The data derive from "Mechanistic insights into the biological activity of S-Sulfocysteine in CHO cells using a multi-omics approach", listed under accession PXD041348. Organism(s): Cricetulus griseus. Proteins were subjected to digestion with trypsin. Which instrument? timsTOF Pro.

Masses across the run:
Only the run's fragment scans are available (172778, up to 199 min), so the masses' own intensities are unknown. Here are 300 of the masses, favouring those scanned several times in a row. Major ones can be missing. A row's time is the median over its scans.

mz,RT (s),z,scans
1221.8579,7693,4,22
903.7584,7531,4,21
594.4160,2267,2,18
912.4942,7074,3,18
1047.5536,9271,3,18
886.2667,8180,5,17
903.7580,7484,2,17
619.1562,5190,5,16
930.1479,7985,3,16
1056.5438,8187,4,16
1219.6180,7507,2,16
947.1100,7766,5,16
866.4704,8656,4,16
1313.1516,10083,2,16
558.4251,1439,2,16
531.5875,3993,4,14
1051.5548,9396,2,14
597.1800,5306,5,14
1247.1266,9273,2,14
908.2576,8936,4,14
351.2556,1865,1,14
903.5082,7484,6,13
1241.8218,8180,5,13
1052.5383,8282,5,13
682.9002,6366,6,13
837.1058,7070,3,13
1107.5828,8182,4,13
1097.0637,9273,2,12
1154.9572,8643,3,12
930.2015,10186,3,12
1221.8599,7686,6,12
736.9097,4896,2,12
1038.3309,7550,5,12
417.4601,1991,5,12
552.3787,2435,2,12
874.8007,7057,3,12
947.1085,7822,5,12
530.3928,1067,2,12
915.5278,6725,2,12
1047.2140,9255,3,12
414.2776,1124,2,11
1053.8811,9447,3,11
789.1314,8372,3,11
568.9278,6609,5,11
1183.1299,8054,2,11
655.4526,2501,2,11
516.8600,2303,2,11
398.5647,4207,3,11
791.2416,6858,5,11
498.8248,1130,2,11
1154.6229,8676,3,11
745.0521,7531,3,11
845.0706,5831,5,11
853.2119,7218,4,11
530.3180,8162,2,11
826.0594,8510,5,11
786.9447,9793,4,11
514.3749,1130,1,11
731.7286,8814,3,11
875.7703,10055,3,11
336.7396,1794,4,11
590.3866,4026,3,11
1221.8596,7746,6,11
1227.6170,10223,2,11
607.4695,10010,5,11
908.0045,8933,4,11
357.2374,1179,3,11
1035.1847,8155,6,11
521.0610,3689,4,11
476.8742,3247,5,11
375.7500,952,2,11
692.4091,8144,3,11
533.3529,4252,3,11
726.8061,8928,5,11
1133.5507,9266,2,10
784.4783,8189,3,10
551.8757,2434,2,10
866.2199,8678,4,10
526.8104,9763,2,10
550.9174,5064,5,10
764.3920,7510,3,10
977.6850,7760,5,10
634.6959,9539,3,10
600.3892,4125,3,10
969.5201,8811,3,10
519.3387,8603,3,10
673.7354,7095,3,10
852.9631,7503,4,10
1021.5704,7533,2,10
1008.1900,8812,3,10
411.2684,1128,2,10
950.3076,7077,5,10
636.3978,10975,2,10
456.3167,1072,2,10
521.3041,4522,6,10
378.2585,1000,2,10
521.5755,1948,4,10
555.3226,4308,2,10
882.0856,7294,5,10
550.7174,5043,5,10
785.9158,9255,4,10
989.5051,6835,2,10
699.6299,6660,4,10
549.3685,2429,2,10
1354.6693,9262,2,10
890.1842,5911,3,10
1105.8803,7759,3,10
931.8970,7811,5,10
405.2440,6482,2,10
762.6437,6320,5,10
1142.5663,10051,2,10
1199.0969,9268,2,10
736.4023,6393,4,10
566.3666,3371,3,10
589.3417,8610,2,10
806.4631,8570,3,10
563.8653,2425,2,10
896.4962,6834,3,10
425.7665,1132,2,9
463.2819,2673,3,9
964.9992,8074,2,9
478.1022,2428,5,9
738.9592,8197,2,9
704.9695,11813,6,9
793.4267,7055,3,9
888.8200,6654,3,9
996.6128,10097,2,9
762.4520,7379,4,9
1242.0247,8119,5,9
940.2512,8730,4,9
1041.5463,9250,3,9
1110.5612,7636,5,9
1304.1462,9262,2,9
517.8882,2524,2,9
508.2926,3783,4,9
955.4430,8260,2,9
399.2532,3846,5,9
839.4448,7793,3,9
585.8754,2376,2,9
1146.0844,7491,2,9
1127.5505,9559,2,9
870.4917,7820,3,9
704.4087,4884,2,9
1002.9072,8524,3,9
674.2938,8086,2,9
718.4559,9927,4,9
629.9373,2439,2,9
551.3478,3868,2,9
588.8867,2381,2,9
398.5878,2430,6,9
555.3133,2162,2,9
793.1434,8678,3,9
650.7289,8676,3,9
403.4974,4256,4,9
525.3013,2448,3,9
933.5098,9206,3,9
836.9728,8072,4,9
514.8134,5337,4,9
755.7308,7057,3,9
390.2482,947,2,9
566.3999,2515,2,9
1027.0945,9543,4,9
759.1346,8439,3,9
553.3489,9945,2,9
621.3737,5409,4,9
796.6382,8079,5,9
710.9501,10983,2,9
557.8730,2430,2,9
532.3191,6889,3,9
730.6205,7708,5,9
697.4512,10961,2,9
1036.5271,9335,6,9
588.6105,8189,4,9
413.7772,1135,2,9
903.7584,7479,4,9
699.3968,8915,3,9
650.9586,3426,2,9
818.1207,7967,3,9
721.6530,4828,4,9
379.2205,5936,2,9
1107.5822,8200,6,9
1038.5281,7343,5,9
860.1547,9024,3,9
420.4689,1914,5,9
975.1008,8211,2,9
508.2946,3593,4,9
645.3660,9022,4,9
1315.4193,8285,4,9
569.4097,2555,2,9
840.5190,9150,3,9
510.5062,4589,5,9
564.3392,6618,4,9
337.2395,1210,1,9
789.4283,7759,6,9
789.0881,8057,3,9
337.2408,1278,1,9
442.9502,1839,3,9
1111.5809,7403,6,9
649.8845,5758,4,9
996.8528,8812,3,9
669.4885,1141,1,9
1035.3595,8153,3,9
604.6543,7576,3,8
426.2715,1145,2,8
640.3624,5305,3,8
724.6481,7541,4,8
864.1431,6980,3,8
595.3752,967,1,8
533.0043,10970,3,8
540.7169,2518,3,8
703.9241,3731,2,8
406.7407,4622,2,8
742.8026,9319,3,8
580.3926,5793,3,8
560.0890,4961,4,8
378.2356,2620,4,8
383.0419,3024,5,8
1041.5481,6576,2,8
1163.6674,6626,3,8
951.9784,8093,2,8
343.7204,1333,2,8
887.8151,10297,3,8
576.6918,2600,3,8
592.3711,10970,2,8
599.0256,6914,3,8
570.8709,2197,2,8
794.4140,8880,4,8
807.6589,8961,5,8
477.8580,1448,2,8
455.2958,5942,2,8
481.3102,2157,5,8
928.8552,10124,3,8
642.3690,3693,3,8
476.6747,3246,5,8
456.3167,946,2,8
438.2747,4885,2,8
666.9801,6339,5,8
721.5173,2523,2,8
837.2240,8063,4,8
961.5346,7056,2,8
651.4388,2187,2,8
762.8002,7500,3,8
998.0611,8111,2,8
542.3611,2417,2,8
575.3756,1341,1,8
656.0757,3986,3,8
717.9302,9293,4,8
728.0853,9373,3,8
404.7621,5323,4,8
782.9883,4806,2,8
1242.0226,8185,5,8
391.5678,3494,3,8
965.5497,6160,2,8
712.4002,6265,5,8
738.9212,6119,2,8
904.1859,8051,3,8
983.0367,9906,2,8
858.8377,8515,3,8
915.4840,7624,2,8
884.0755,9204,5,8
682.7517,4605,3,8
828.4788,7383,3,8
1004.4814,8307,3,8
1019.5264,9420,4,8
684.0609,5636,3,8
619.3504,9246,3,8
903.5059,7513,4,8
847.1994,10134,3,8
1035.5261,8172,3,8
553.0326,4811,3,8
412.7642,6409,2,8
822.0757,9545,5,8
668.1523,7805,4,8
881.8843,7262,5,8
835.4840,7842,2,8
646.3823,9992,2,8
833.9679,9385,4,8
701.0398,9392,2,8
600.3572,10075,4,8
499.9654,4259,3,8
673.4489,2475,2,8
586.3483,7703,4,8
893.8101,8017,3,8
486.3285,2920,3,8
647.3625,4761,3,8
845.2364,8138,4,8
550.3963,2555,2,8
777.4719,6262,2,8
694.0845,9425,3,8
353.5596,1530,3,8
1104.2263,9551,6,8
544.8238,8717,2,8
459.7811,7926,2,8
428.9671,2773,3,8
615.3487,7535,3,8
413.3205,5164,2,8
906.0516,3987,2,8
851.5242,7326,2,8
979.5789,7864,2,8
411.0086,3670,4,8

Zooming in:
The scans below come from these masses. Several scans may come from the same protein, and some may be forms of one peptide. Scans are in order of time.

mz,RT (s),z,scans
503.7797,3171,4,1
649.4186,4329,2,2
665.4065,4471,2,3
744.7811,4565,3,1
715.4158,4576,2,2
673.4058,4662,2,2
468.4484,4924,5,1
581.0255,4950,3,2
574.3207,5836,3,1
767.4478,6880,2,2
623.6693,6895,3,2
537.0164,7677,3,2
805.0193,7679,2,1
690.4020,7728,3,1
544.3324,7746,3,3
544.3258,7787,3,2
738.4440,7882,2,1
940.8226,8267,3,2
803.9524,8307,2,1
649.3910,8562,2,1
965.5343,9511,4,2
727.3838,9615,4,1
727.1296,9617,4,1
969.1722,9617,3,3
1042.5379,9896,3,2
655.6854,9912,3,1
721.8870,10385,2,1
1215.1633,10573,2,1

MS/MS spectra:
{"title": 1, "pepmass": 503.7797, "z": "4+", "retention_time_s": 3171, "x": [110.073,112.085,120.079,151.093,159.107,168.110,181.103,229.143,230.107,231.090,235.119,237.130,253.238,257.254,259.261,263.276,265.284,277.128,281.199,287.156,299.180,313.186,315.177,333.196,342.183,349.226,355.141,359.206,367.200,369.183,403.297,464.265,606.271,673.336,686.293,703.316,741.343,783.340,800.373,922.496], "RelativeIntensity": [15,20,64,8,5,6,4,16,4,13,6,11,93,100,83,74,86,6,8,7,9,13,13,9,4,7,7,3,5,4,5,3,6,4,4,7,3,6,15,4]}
What it could be: {"[+304.2071]-FK[+304.2071]GDRPPC[+57.0215]SPSR": "90%"}
Protein: Polypyrimidine tract-binding protein 3 (H671_2g5761, A0A061ILG7)
Peak annotations:
  120.079 immonium F
  342.183 y_3-NH3
  359.206 y_3
  606.271 y_5
  686.293 y_6-NH3
  703.316 y_6
  783.340 y_7-NH3
  800.373 y_7

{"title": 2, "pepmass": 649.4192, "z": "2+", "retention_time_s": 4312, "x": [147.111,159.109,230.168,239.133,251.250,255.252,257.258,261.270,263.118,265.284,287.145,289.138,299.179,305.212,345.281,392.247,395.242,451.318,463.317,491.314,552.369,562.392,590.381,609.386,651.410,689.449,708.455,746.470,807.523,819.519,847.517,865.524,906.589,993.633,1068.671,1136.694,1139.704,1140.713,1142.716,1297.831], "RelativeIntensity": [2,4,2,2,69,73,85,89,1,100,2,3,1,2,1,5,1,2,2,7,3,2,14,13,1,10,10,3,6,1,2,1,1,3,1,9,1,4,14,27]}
What it could be: {"[+304.2071]-SVVVGTK[+304.2071]": "90%"}
Protein: Perilipin-4 (Plin4, A0A3L7HKZ8)
Peak annotations:
  305.212 cleaved tag
  392.247 b_1
  451.318 y_1
  463.317 a_2
  491.314 b_2
  552.369 y_2
  562.392 a_3
  590.381 b_3
  609.386 y_3
  689.449 b_4
  708.455 y_4
  746.470 b_5
  807.523 y_5
  819.519 a_6
  847.517 b_6
  906.589 y_6
  1297.831 precursor

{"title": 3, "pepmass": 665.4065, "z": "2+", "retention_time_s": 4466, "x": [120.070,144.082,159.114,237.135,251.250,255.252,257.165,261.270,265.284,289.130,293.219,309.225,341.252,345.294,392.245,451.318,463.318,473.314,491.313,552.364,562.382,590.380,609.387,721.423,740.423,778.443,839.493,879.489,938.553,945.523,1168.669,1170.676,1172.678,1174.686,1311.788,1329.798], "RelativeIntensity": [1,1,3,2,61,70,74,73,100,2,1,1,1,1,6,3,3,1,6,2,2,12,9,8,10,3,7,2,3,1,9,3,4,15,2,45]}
What it could be: {"[+304.2071]-SVVMGTK[+304.2071]": "90%"}
Protein: Perilipin-4 (Plin4, A0A3L7HKZ8)
Peak annotations:
  392.245 b_1
  451.318 y_1
  463.318 a_2
  491.313 b_2
  552.364 y_2
  562.382 a_3
  590.380 b_3
  609.387 y_3
  721.423 b_4
  740.423 y_4
  778.443 b_5
  839.493 y_5
  879.489 b_6
  1329.798 precursor

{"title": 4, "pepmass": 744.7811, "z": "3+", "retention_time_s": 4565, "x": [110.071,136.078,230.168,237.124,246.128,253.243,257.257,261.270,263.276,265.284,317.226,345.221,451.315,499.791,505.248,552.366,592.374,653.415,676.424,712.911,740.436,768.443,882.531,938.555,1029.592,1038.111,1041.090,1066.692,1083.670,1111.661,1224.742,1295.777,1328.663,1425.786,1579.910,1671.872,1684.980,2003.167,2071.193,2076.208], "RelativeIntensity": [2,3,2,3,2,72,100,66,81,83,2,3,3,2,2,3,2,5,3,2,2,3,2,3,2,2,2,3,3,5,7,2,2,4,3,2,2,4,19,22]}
What it could be: {"[+304.2071]-AK[+304.2071]GTVQTGLDTTK[+304.2071]": "90%"}
Protein: Perilipin-4 (Plin4, A0A3L7HKZ8)
Peak annotations:
  451.315 y_1
  552.366 y_2
  653.415 y_3
  676.424 b_8++
  712.911 y_11++
  768.443 y_4
  938.555 y_6
  1579.910 b_10

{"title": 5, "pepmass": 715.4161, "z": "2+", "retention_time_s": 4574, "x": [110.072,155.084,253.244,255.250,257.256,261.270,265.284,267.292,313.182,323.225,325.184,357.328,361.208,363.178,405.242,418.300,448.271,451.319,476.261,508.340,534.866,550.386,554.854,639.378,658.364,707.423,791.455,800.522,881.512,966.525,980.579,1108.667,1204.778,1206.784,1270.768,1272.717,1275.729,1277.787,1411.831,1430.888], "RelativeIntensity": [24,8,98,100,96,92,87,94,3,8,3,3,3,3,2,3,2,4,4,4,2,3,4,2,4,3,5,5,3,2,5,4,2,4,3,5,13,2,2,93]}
What it could be: {"[+304.2071]-LSNTAMGK[+304.2071]": "90%"}
Protein: Multidrug resistance-associated protein 4 (Abcc4, A0A9J7J5H4)
Peak annotations:
  418.300 b_1
  451.319 y_1
  508.340 y_2
  639.378 y_3
  791.455 b_5

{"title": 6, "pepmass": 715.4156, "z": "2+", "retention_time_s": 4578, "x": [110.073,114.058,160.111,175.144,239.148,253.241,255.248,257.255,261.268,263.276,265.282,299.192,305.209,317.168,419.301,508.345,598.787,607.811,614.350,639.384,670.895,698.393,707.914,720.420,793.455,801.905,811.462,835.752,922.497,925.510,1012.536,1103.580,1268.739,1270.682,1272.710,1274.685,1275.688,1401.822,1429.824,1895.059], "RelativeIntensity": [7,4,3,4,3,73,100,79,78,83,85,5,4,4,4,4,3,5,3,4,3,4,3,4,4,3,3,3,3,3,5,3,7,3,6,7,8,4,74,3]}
What it could be: {"[+304.2071]-LSNTAMGK[+304.2071]": "90%"}
Protein: Multidrug resistance-associated protein 4 (Abcc4, A0A9J7J5H4)
Peak annotations:
  508.345 y_2
  639.384 y_3
  720.420 b_4
  793.455 y_5-H2O
  811.462 y_5
  922.497 b_6
  925.510 y_6
  1012.536 y_7
  1429.824 precursor

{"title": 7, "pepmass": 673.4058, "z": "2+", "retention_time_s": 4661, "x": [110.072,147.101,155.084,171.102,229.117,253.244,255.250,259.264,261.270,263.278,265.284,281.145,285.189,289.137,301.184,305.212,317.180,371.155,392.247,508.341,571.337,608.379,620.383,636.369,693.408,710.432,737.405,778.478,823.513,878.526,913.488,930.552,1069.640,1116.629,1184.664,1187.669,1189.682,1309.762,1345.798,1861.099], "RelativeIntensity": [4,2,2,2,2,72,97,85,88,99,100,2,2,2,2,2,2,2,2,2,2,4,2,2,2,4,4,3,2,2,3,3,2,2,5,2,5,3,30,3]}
What it could be: {"[+304.2071]-SMLTGTK[+304.2071]": "90%"}
Protein: Perilipin-4 (Plin4, A0A3L7HKZ8)
Peak annotations:
  305.212 cleaved tag
  392.247 b_1
  608.379 a_3
  636.369 b_3
  693.408 y_4-NH3
  710.432 y_4
  737.405 b_4
  823.513 y_5
  1345.798 precursor

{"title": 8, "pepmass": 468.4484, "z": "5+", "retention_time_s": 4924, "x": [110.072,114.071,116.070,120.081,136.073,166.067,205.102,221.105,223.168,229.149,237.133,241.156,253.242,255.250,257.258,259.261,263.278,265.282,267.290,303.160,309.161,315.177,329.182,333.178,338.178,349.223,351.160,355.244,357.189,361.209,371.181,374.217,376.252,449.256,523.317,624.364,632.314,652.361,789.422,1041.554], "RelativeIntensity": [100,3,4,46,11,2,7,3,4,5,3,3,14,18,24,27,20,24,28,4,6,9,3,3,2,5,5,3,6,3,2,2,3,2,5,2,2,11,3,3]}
What it could be: {"[+304.2071]-AFEHALSHIQHNQFQAR": "90%"}
Protein: Perilipin-4 (Plin4, A0A3L7HKZ8)
Peak annotations:
  110.072 immonium H
  120.081 immonium F
  338.178 y_14^5
  357.189 y_3-NH3
  374.217 y_3
  376.252 b_1
  523.317 b_2
  624.364 a_3
  632.314 y_5-NH3
  652.361 b_3
  789.422 b_4

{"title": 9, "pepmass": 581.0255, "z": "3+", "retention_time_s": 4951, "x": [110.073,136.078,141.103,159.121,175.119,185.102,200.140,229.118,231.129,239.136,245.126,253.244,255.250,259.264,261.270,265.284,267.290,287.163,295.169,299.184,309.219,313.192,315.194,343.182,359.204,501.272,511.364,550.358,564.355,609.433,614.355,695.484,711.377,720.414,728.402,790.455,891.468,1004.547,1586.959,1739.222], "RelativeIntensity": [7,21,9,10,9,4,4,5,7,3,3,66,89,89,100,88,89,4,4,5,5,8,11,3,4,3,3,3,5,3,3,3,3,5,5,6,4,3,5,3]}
What it could be: {"[+304.2071]-K[+304.2071]LYNIAAPSR": "90%"}
Protein: Lysophosphatidylserine lipase ABHD12 (Abhd12, A0A8C2M3R2)
Peak annotations:
  136.078 immonium Y
  175.119 y_1
  245.126 y_2-NH3
  359.204 y_3
  501.272 y_5
  564.355 b_4++
  614.355 y_6
  711.377 y_7-NH3
  728.402 y_7
  891.468 y_8
  1004.547 y_9

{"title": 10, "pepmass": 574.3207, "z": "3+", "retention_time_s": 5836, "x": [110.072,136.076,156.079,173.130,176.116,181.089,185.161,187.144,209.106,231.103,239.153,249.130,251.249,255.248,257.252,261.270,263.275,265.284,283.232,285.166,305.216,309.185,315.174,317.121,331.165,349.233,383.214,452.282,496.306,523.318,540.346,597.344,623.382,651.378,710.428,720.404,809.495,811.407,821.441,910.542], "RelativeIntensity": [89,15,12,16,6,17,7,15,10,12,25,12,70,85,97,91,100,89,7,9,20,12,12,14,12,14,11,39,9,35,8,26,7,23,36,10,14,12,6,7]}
What it could be: {"[+304.2071]-FAQC[+57.0215]TVLTIAHR": "99%"}
Protein: Multidrug resistance-associated protein 4 (Abcc4, A0A9J7J5H4)
Peak annotations:
  110.072 immonium H
  305.216 cleaved tag
  383.214 y_3
  452.282 b_1
  523.318 b_2
  597.344 y_5
  623.382 a_3
  651.378 b_3
  710.428 y_6
  809.495 y_7
  811.407 b_4
  910.542 y_8

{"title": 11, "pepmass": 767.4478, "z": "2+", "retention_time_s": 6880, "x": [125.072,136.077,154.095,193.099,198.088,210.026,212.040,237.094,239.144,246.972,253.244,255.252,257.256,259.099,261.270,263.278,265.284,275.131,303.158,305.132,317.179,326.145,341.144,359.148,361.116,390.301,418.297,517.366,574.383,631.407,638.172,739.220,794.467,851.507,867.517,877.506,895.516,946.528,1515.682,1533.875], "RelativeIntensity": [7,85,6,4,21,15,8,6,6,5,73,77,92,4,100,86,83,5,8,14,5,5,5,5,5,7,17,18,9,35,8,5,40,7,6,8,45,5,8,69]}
What it could be: {"[+304.2071]-TFSVTGWK[+304.2071]": "55%"}
Protein: Kynurenine--oxoglutarate transaminase 3 (Kyat3, A0A9J7FAV6), if the peptide is right
Peak annotations:
  877.506 y_5-NH3

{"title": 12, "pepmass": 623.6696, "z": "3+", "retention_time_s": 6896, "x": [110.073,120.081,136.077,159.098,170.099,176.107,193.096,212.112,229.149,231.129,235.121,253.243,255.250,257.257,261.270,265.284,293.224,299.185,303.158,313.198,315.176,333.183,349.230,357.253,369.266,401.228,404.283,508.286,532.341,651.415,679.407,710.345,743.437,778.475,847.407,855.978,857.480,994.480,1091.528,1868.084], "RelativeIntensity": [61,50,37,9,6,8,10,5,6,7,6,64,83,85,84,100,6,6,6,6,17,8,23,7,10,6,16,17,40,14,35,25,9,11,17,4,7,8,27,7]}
What it could be: {"[+304.2071]-VQFVPFHSDLGYR": "99%"}
Protein: Lysophosphatidylserine lipase ABHD12 (Abhd12, A0A8C2M3R2)
Peak annotations:
  110.073 immonium H
  120.081 immonium F
  136.077 immonium Y
  303.158 y_5-H2O++
  404.283 b_1
  508.286 y_4
  532.341 b_2
  651.415 a_3
  679.407 b_3
  710.345 y_6
  778.475 b_4
  847.407 y_7
  994.480 y_8
  1091.528 y_9

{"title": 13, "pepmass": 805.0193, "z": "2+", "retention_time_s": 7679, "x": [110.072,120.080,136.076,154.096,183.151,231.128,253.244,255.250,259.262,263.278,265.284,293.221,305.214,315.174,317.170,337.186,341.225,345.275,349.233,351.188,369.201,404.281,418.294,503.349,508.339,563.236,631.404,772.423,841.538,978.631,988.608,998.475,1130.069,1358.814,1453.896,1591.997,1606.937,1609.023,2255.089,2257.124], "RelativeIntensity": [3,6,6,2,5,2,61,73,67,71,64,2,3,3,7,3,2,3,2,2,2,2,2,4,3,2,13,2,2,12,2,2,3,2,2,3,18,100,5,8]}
What it could be: {"[+304.2071]-VVQPIFLGK[+304.2071]": "90%"}
Protein: Multidrug resistance-associated protein 4 (Abcc4, A0A9J7J5H4)
Peak annotations:
  120.080 immonium F
  305.214 cleaved tag
  404.281 b_1
  503.349 b_2
  508.339 y_2
  631.404 b_3
  841.538 b_5
  978.631 y_6
  988.608 b_6
  1609.023 precursor

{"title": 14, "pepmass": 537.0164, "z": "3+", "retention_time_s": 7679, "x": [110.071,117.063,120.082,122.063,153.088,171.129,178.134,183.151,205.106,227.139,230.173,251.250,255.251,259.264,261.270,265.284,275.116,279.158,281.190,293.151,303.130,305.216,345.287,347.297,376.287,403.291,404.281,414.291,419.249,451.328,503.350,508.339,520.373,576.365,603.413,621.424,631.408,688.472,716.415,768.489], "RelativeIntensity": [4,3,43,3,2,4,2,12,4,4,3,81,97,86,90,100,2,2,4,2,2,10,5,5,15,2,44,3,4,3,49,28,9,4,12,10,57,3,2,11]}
Same neutral mass as scan 13, in a different charge state and at about the same time. The peaks in common include that scan's b_1, b_2, b_3 and y_2.
What it could be: {"[+304.2071]-VVQPIFLGK[+304.2071]": "99%"}
Protein: Multidrug resistance-associated protein 4 (Abcc4, A0A9J7J5H4)
Peak annotations:
  120.082 immonium F
  305.216 cleaved tag
  376.287 a_1
  404.281 b_1
  503.350 b_2
  508.339 y_2
  603.413 a_3
  621.424 y_3
  631.408 b_3
  768.489 y_4

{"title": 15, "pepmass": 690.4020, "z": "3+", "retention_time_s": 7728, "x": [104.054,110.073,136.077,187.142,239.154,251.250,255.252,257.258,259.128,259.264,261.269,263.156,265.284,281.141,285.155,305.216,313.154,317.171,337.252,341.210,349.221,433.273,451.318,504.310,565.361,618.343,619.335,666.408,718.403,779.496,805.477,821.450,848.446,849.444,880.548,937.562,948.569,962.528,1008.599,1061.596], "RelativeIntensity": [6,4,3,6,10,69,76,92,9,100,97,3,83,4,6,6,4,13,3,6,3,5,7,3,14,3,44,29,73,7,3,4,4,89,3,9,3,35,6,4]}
What it could be: {"[+304.2071]-QADVMIVAGTLTNK[+304.2071]": "99%"}
Protein: NADH dehydrogenase [ubiquinone] iron-sulfur protein 7, mitochondrial (H671_5g15035, A0A061HYL6)
Peak annotations:
  104.054 immonium M
  305.216 cleaved tag
  433.273 b_1
  451.318 y_1
  504.310 b_2
  565.361 y_2
  619.335 b_3
  666.408 y_3
  718.403 b_4
  779.496 y_4
  821.450 a_5
  849.444 b_5
  880.548 y_5
  937.562 y_6
  962.528 b_6
  1008.599 y_7
  1061.596 b_7

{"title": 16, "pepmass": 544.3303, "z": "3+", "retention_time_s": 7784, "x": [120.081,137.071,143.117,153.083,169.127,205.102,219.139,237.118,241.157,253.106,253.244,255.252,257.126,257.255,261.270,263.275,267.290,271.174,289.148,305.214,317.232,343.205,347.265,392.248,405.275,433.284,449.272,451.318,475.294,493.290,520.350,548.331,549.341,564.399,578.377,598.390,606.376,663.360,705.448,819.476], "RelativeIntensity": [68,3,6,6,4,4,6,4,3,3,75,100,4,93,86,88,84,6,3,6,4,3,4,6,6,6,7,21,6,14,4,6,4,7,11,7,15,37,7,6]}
What it could be: {"[+304.2071]-SGVDFGSLLK[+304.2071]": "99%"}
Protein: Multidrug resistance-associated protein 4 (Abcc4, A0A9J7J5H4)
Peak annotations:
  120.081 immonium F
  305.214 cleaved tag
  392.248 b_1
  449.272 b_2
  451.318 y_1
  520.350 a_3
  548.331 b_3
  564.399 y_2
  663.360 b_4

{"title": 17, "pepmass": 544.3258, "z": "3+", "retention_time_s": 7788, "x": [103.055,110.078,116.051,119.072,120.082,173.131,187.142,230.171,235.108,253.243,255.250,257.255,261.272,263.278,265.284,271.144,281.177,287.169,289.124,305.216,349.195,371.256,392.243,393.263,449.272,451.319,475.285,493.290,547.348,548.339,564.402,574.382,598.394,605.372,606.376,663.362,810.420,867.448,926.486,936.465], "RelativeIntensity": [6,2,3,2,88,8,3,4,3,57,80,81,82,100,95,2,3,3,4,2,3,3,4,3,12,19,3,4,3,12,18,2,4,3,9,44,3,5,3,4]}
Same precursor as scan 16 and at about the same time. Shared peaks include scan 16's b_1, b_2, b_3, b_4, y_1 and y_2.
What it could be: {"[+304.2071]-SGVDFGSLLK[+304.2071]": "99%"}
Protein: Multidrug resistance-associated protein 4 (Abcc4, A0A9J7J5H4)
Peak annotations:
  120.082 immonium F
  305.216 cleaved tag
  392.243 b_1
  449.272 b_2
  451.319 y_1
  548.339 b_3
  564.402 y_2
  663.362 b_4
  810.420 b_5
  867.448 b_6
  936.465 b_7-H2O

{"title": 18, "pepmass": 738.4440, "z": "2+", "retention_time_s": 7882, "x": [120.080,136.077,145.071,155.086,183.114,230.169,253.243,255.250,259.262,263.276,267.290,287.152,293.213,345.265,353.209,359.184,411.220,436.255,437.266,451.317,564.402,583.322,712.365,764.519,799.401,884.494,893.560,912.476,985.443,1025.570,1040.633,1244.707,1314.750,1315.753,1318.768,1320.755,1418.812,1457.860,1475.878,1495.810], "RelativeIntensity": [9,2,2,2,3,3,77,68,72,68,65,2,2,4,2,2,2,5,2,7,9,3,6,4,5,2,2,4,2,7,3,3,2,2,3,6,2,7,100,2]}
What it could be: {"[+304.2071]-MFESILK[+304.2071]": "90%"}
Protein: Multidrug resistance-associated protein 4 (Abcc4, A0A9J7J5H4)
Peak annotations:
  120.080 immonium F
  436.255 b_1
  451.317 y_1
  564.402 y_2
  583.322 b_2
  712.365 b_3
  764.519 y_4
  799.401 b_4
  893.560 y_5
  912.476 b_5
  1025.570 b_6
  1040.633 y_6
  1475.878 precursor

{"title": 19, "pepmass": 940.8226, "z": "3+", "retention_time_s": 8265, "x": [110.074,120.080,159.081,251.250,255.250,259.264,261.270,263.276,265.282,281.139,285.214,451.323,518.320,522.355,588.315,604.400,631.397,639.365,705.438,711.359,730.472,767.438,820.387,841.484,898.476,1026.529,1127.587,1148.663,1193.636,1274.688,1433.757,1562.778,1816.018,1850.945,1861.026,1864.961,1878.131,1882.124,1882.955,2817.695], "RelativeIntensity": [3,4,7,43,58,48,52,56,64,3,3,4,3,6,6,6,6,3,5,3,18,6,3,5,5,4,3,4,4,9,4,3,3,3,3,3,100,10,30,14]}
What it could be: {"[+304.2071]-SVLTGTNDTVC[+57.0215]AGITGAMNMAK[+304.2071]": "90%"}
Protein: Perilipin-4 (Plin4, A0A3L7HKZ8)
Peak annotations:
  451.323 y_1
  522.355 y_2
  604.400 b_3
  705.438 b_4
  767.438 y_4
  898.476 y_5
  1026.529 y_7
  1127.587 y_8
  1193.636 b_9
  1274.688 b_10-H2O
  1562.778 b_13-H2O

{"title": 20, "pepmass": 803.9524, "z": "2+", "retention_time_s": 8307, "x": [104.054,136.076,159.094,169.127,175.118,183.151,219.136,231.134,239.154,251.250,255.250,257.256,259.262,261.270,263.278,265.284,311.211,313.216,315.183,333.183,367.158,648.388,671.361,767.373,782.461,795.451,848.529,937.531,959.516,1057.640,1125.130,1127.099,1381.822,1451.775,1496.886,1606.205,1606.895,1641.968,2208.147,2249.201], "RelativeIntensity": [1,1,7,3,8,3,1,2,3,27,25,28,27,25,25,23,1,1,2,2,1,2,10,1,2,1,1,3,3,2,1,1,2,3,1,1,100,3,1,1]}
What it could be: {"[+304.2071]-ELTPLQAMMLR": "40%"}
Protein: WW domain-binding protein 11 (Wbp11, A0A061HVU3), if the peptide is right
Peak annotations:
  104.054 immonium M
  175.118 y_1
  648.388 b_3
  795.451 precursor-NH3++
  959.516 y_8
  1057.640 b_7
  1606.895 precursor

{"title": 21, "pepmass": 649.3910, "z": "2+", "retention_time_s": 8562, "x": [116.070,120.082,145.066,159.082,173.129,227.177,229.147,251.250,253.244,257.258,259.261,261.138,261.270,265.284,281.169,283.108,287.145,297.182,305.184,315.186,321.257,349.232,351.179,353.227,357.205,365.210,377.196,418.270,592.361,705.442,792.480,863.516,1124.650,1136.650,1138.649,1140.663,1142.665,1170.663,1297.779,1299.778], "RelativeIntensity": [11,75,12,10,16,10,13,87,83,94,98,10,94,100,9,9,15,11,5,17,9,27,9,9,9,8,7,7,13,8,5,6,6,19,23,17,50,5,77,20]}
What it could be: {"[+304.2071]-SSLISALFR": "90%"}
Protein: Multidrug resistance-associated protein 4 (Abcc4, A0A9J7J5H4)
Peak annotations:
  120.082 immonium F
  592.361 b_3
  705.442 b_4
  792.480 b_5
  863.516 b_6
  1297.779 precursor

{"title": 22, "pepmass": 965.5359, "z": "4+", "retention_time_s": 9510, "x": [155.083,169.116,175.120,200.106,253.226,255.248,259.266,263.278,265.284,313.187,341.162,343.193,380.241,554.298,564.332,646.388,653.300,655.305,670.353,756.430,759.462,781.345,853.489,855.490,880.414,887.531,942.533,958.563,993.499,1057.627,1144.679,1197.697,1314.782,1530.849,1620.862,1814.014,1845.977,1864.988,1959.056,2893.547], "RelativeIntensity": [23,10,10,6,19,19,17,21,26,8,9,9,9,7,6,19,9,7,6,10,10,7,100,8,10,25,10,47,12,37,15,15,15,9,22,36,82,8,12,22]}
What it could be: {"[+304.2071]-AQAALQAVSAVQSGNLSLPGAPSNEGAVLPGQSPVLR": "90%"}
Protein: Polypyrimidine tract-binding protein 3 (H671_2g5761, A0A061ILG7)
Peak annotations:
  155.083 internal PG
  175.120 y_1
  313.187 internal ALQ
  646.388 b_4
  756.430 y_7
  759.462 b_5
  853.489 y_8
  887.531 b_6
  958.563 b_7
  1057.627 b_8
  1144.679 b_9
  1197.697 b_10-H2O
  1314.782 b_11
  1620.862 y_16
  1814.014 b_16
  1845.977 y_19
  1959.056 y_20
  2893.547 b_28

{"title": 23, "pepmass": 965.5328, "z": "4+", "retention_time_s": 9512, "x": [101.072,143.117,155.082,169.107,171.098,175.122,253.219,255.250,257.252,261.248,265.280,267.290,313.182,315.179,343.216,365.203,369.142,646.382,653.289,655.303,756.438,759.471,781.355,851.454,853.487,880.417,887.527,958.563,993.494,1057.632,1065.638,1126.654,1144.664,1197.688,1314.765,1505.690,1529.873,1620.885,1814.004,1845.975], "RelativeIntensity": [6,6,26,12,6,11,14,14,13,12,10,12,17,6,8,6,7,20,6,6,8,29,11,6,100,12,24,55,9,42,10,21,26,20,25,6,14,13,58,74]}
Same precursor as scan 22 and at about the same time. Shared peaks include that scan's b_9, b_11, b_16, y_1, y_7, y_8, y_16 and y_19.
What it could be: {"[+304.2071]-AQAALQAVSAVQSGNLSLPGAPSNEGAVLPGQSPVLR": "90%"}
Protein: Polypyrimidine tract-binding protein 3 (H671_2g5761, A0A061ILG7)
Peak annotations:
  101.072 immonium Q
  155.082 internal PG
  175.122 y_1
  646.382 b_4
  756.438 y_7
  759.471 b_5
  853.487 y_8
  887.527 b_6
  958.563 b_7
  1057.632 b_8
  1065.638 y_10
  1126.654 b_9-H2O
  1144.664 b_9
  1197.688 b_10-H2O
  1314.765 b_11
  1529.873 b_13
  1620.885 y_16
  1814.004 b_16
  1845.975 y_19

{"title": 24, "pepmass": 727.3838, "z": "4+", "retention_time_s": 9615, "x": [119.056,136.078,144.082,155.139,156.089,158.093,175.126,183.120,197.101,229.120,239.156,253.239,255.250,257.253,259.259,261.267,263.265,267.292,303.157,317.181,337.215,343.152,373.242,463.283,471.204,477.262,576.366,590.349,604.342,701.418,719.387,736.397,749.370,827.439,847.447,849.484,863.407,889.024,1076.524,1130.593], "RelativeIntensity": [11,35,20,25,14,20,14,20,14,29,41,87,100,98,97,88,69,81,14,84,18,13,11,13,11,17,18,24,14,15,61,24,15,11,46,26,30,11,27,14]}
What it could be: {"[+304.2071]-GDLEQLTSLLQNNVNVNAQNGFGR with an M+1 precursor": "85%"}
Protein: Cyclin-dependent kinase 4 inhibitor C (Cdkn2c, G3GVX9)
Peak annotations:
  158.093 y_1-NH3
  477.262 b_2
  590.349 b_3
  719.387 b_4
  749.370 y_7
  847.447 b_5
  863.407 y_8
  1076.524 y_10
  1130.593 b_8-H2O

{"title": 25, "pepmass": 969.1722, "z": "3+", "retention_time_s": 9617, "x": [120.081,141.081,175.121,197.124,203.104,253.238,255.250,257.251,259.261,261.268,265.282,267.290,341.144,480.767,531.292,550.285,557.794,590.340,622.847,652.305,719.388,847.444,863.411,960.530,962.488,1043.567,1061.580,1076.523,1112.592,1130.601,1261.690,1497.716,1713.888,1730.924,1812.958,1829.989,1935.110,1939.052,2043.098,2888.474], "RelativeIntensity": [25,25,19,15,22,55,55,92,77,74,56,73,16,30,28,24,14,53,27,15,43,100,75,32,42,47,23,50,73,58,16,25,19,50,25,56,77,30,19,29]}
What it could be: {"[+304.2071]-GDLEQLTSLLQNNVNVNAQNGFGR": "90%"}
Protein: Cyclin-dependent kinase 4 inhibitor C (Cdkn2c, G3GVX9)
Peak annotations:
  120.081 immonium F
  175.121 y_1
  590.340 b_3
  719.388 b_4
  847.444 b_5
  863.411 y_8
  960.530 b_6
  962.488 y_9
  1043.567 b_7-H2O
  1061.580 b_7
  1076.523 y_10
  1130.601 b_8-H2O
  1261.690 b_9
  1713.888 b_13-NH3
  1730.924 b_13
  1812.958 b_14-NH3
  1829.989 b_14
  2043.098 b_16

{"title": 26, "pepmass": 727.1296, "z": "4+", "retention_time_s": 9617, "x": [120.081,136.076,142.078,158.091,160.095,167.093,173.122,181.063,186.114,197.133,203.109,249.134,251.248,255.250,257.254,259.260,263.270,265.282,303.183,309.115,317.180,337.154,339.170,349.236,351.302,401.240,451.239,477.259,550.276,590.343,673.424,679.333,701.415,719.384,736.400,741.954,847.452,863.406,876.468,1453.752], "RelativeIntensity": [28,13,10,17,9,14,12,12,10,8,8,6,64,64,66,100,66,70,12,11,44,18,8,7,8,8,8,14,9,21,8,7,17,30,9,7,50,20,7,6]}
The same neutral mass as scan 25, at another charge and at about the same time. The peaks in common include that scan's b_3, b_4 and y_8.
What it could be: {"[+304.2071]-GDLEQLTSLLQNNVNVNAQNGFGR": "90%"}
Protein: Cyclin-dependent kinase 4 inhibitor C (Cdkn2c, G3GVX9)
Peak annotations:
  120.081 immonium F
  158.091 y_1-NH3
  477.259 b_2
  590.343 b_3
  719.384 b_4
  863.406 y_8

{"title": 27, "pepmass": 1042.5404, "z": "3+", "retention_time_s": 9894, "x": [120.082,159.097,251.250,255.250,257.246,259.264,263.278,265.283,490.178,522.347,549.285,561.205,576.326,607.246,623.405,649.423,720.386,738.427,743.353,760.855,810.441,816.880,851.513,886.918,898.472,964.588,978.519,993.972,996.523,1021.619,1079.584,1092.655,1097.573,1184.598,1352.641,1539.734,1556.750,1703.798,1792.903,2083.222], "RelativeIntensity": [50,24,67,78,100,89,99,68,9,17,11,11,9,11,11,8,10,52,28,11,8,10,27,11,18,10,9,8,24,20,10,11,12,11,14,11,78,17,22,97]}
What it could be: {"[+304.2071]-DVGSFSVTSGEDAFSSGVAGIIDTAK[+304.2071]": "99%"}
Protein: Perilipin-4 (Plin4, A0A3L7HKZ8)
Peak annotations:
  120.082 immonium F
  522.347 y_2
  576.326 b_3
  623.405 y_3
  738.427 y_4
  810.441 b_5
  851.513 y_5
  964.588 y_6
  978.519 b_7-H2O
  996.523 b_7
  1021.619 y_7
  1079.584 b_8-H2O
  1092.655 y_8
  1097.573 b_8
  1184.598 b_9
  1352.641 b_11-H2O
  1556.750 b_13
  1703.798 b_14

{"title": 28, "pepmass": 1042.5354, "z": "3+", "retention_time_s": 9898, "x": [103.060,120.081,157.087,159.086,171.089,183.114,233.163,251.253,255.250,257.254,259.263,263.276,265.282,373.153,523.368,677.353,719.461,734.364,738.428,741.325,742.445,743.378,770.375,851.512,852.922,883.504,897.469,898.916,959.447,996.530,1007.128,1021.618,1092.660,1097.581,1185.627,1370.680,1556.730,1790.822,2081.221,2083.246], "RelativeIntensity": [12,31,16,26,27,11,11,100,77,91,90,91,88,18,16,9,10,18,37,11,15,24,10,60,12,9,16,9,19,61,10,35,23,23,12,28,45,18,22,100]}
Same precursor as scan 27 and at about the same time. Recurring here: that scan's b_7, b_8, b_13, y_4, y_5, y_7 and y_8.
What it could be: {"[+304.2071]-DVGSFSVTSGEDAFSSGVAGIIDTAK[+304.2071]": "90%"}
Protein: Perilipin-4 (Plin4, A0A3L7HKZ8)
Peak annotations:
  120.081 immonium F
  738.428 y_4
  851.512 y_5
  897.469 b_6
  996.530 b_7
  1021.618 y_7
  1092.660 y_8
  1097.581 b_8
  1370.680 b_11
  1556.730 b_13
  1790.822 b_15

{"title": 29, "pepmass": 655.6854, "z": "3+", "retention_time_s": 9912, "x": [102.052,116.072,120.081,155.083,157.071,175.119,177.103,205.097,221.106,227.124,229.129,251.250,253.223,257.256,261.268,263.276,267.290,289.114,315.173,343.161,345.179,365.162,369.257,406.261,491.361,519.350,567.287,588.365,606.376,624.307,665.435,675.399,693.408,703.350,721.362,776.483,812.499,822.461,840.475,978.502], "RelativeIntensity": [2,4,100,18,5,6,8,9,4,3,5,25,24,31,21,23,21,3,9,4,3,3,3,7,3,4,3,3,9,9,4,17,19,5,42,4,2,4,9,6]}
What it could be: {"[+304.2071]-TLSSFFGSLPGFSSAR": "99%"}
Protein: Perilipin-4 (Plin4, A0A3L7HKZ8)
Peak annotations:
  120.081 immonium F
  155.083 internal PG
  175.119 y_1
  177.103 internal FG-CO
  205.097 internal FG
  229.129 y_2-NH3
  315.173 y_3-H2O
  406.261 b_1
  519.350 b_2
  567.287 y_5
  588.365 b_3-H2O
  606.376 b_3
  624.307 y_6
  675.399 b_4-H2O
  693.408 b_4
  703.350 y_7-H2O
  721.362 y_7
  822.461 b_5-H2O
  840.475 b_5
  978.502 y_10

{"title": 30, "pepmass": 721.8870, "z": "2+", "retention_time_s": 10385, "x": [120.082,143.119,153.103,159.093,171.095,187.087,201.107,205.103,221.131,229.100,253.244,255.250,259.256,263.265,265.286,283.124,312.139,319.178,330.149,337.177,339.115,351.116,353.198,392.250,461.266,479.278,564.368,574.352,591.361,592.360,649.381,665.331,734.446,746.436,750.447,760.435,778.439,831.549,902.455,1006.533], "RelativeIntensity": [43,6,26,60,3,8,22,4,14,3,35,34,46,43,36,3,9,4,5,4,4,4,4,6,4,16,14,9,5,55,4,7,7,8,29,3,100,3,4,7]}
What it could be: {"[+304.2071]-SSLWPMTFGL": "98%"}
Protein: NADH dehydrogenase [ubiquinone] iron-sulfur protein 7, mitochondrial (H671_5g15035, A0A061HYL6)
Peak annotations:
  120.082 immonium F
  159.093 immonium W
  201.107 internal PM-CO
  229.100 internal PM
  312.139 internal PMT-H2O
  330.149 internal PMT
  392.250 b_1
  461.266 b_2-H2O
  479.278 b_2
  564.368 a_3
  574.352 b_3-H2O
  592.360 b_3
  665.331 y_6
  750.447 a_4
  760.435 b_4-H2O
  778.439 b_4
  1006.533 b_6

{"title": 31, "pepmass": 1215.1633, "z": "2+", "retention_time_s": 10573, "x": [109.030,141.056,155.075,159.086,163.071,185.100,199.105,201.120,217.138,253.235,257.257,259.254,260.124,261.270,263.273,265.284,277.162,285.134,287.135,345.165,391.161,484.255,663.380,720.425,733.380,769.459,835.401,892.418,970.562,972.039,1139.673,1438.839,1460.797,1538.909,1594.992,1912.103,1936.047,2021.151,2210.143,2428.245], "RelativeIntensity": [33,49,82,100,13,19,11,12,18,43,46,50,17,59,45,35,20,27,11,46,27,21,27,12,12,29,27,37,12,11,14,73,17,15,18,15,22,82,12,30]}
What it could be: {"[+304.2071]-LQQSPPLAWLVGPFTVMPSG": "90%"}
Protein: Perilipin-4 (Plin4, A0A3L7HKZ8)
Peak annotations:
  163.071 y_2
  260.124 y_3
  391.161 y_4
  835.401 y_8
  892.418 y_9
  1139.673 b_8
  1438.839 b_10
  2021.151 b_16-H2O

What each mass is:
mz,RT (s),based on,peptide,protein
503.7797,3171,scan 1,[+304.2071]-FK[+304.2071]GDRPPC[+57.0215]SPSR,Polypyrimidine tract-binding protein 3 (A0A061ILG7)
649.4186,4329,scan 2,[+304.2071]-SVVVGTK[+304.2071],Plin4
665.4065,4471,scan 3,[+304.2071]-SVVMGTK[+304.2071],Plin4
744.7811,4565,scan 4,[+304.2071]-AK[+304.2071]GTVQTGLDTTK[+304.2071],Plin4
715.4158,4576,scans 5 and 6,[+304.2071]-LSNTAMGK[+304.2071],Abcc4
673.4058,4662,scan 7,[+304.2071]-SMLTGTK[+304.2071],Plin4
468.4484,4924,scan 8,[+304.2071]-AFEHALSHIQHNQFQAR,Plin4
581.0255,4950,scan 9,[+304.2071]-K[+304.2071]LYNIAAPSR,Abhd12
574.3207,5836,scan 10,[+304.2071]-FAQC[+57.0215]TVLTIAHR,Abcc4
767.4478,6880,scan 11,[+304.2071]-TFSVTGWK[+304.2071] (uncertain),"Kyat3, if the peptide is right"
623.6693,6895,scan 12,[+304.2071]-VQFVPFHSDLGYR,Abhd12
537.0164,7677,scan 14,[+304.2071]-VVQPIFLGK[+304.2071],Abcc4
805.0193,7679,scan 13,[+304.2071]-VVQPIFLGK[+304.2071],Abcc4
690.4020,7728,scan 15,[+304.2071]-QADVMIVAGTLTNK[+304.2071],"NADH dehydrogenase [ubiquinone] iron-sulfur protein 7, mitochondrial (A0A061HYL6)"
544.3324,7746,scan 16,[+304.2071]-SGVDFGSLLK[+304.2071],Abcc4
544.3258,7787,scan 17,[+304.2071]-SGVDFGSLLK[+304.2071],Abcc4
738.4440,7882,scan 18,[+304.2071]-MFESILK[+304.2071],Abcc4
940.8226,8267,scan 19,[+304.2071]-SVLTGTNDTVC[+57.0215]AGITGAMNMAK[+304.2071],Plin4
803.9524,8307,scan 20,[+304.2071]-ELTPLQAMMLR (only a guess),"Wbp11, if the peptide is right"
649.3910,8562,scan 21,[+304.2071]-SSLISALFR,Abcc4
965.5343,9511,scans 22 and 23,[+304.2071]-AQAALQAVSAVQSGNLSLPGAPSNEGAVLPGQSPVLR,Polypyrimidine tract-binding protein 3 (A0A061ILG7)
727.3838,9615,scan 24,[+304.2071]-GDLEQLTSLLQNNVNVNAQNGFGR with an M+1 precursor,Cdkn2c
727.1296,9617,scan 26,[+304.2071]-GDLEQLTSLLQNNVNVNAQNGFGR,Cdkn2c
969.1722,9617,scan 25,[+304.2071]-GDLEQLTSLLQNNVNVNAQNGFGR,Cdkn2c
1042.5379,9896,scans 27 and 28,[+304.2071]-DVGSFSVTSGEDAFSSGVAGIIDTAK[+304.2071],Plin4
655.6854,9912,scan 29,[+304.2071]-TLSSFFGSLPGFSSAR,Plin4
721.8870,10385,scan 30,[+304.2071]-SSLWPMTFGL,"NADH dehydrogenase [ubiquinone] iron-sulfur protein 7, mitochondrial (A0A061HYL6)"
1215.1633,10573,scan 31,[+304.2071]-LQQSPPLAWLVGPFTVMPSG,Plin4

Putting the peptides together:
- Scans 1, 22 and 23: 2 peptides of Polypyrimidine tract-binding protein 3 (H671_2g5761, A0A061ILG7). These scans cover residues 85-96 and 184-220 of its 594 residues.
- Scans 2, 3, 4, 7, 8, 19, 27, 28, 29 and 31: 9 peptides of Perilipin-4 (Plin4, A0A3L7HKZ8). These scans cover residues 18-33, 89-114, 159-165, 192-198, 245-257, 456-462, 1050-1071, 1252-1268 and 1395-1414 of its 1416 residues.
- Scans 5, 6, 10, 13, 14, 16, 17, 18 and 21: 6 peptides of Multidrug resistance-associated protein 4 (Abcc4, A0A9J7J5H4). These scans cover residues 107-115, 181-188, 623-632, 801-807, 1082-1090 and 1223-1234 of its 1325 residues.
- Scans 9 and 12: 2 peptides of Lysophosphatidylserine lipase ABHD12 (Abhd12, A0A8C2M3R2). These scans cover residues 343-352 and 359-371 of its 398 residues.
- Scans 15 and 30: 2 peptides of NADH dehydrogenase [ubiquinone] iron-sulfur protein 7, mitochondrial (H671_5g15035, A0A061HYL6). These scans cover residues 165-174 and 204-217 of its 301 residues.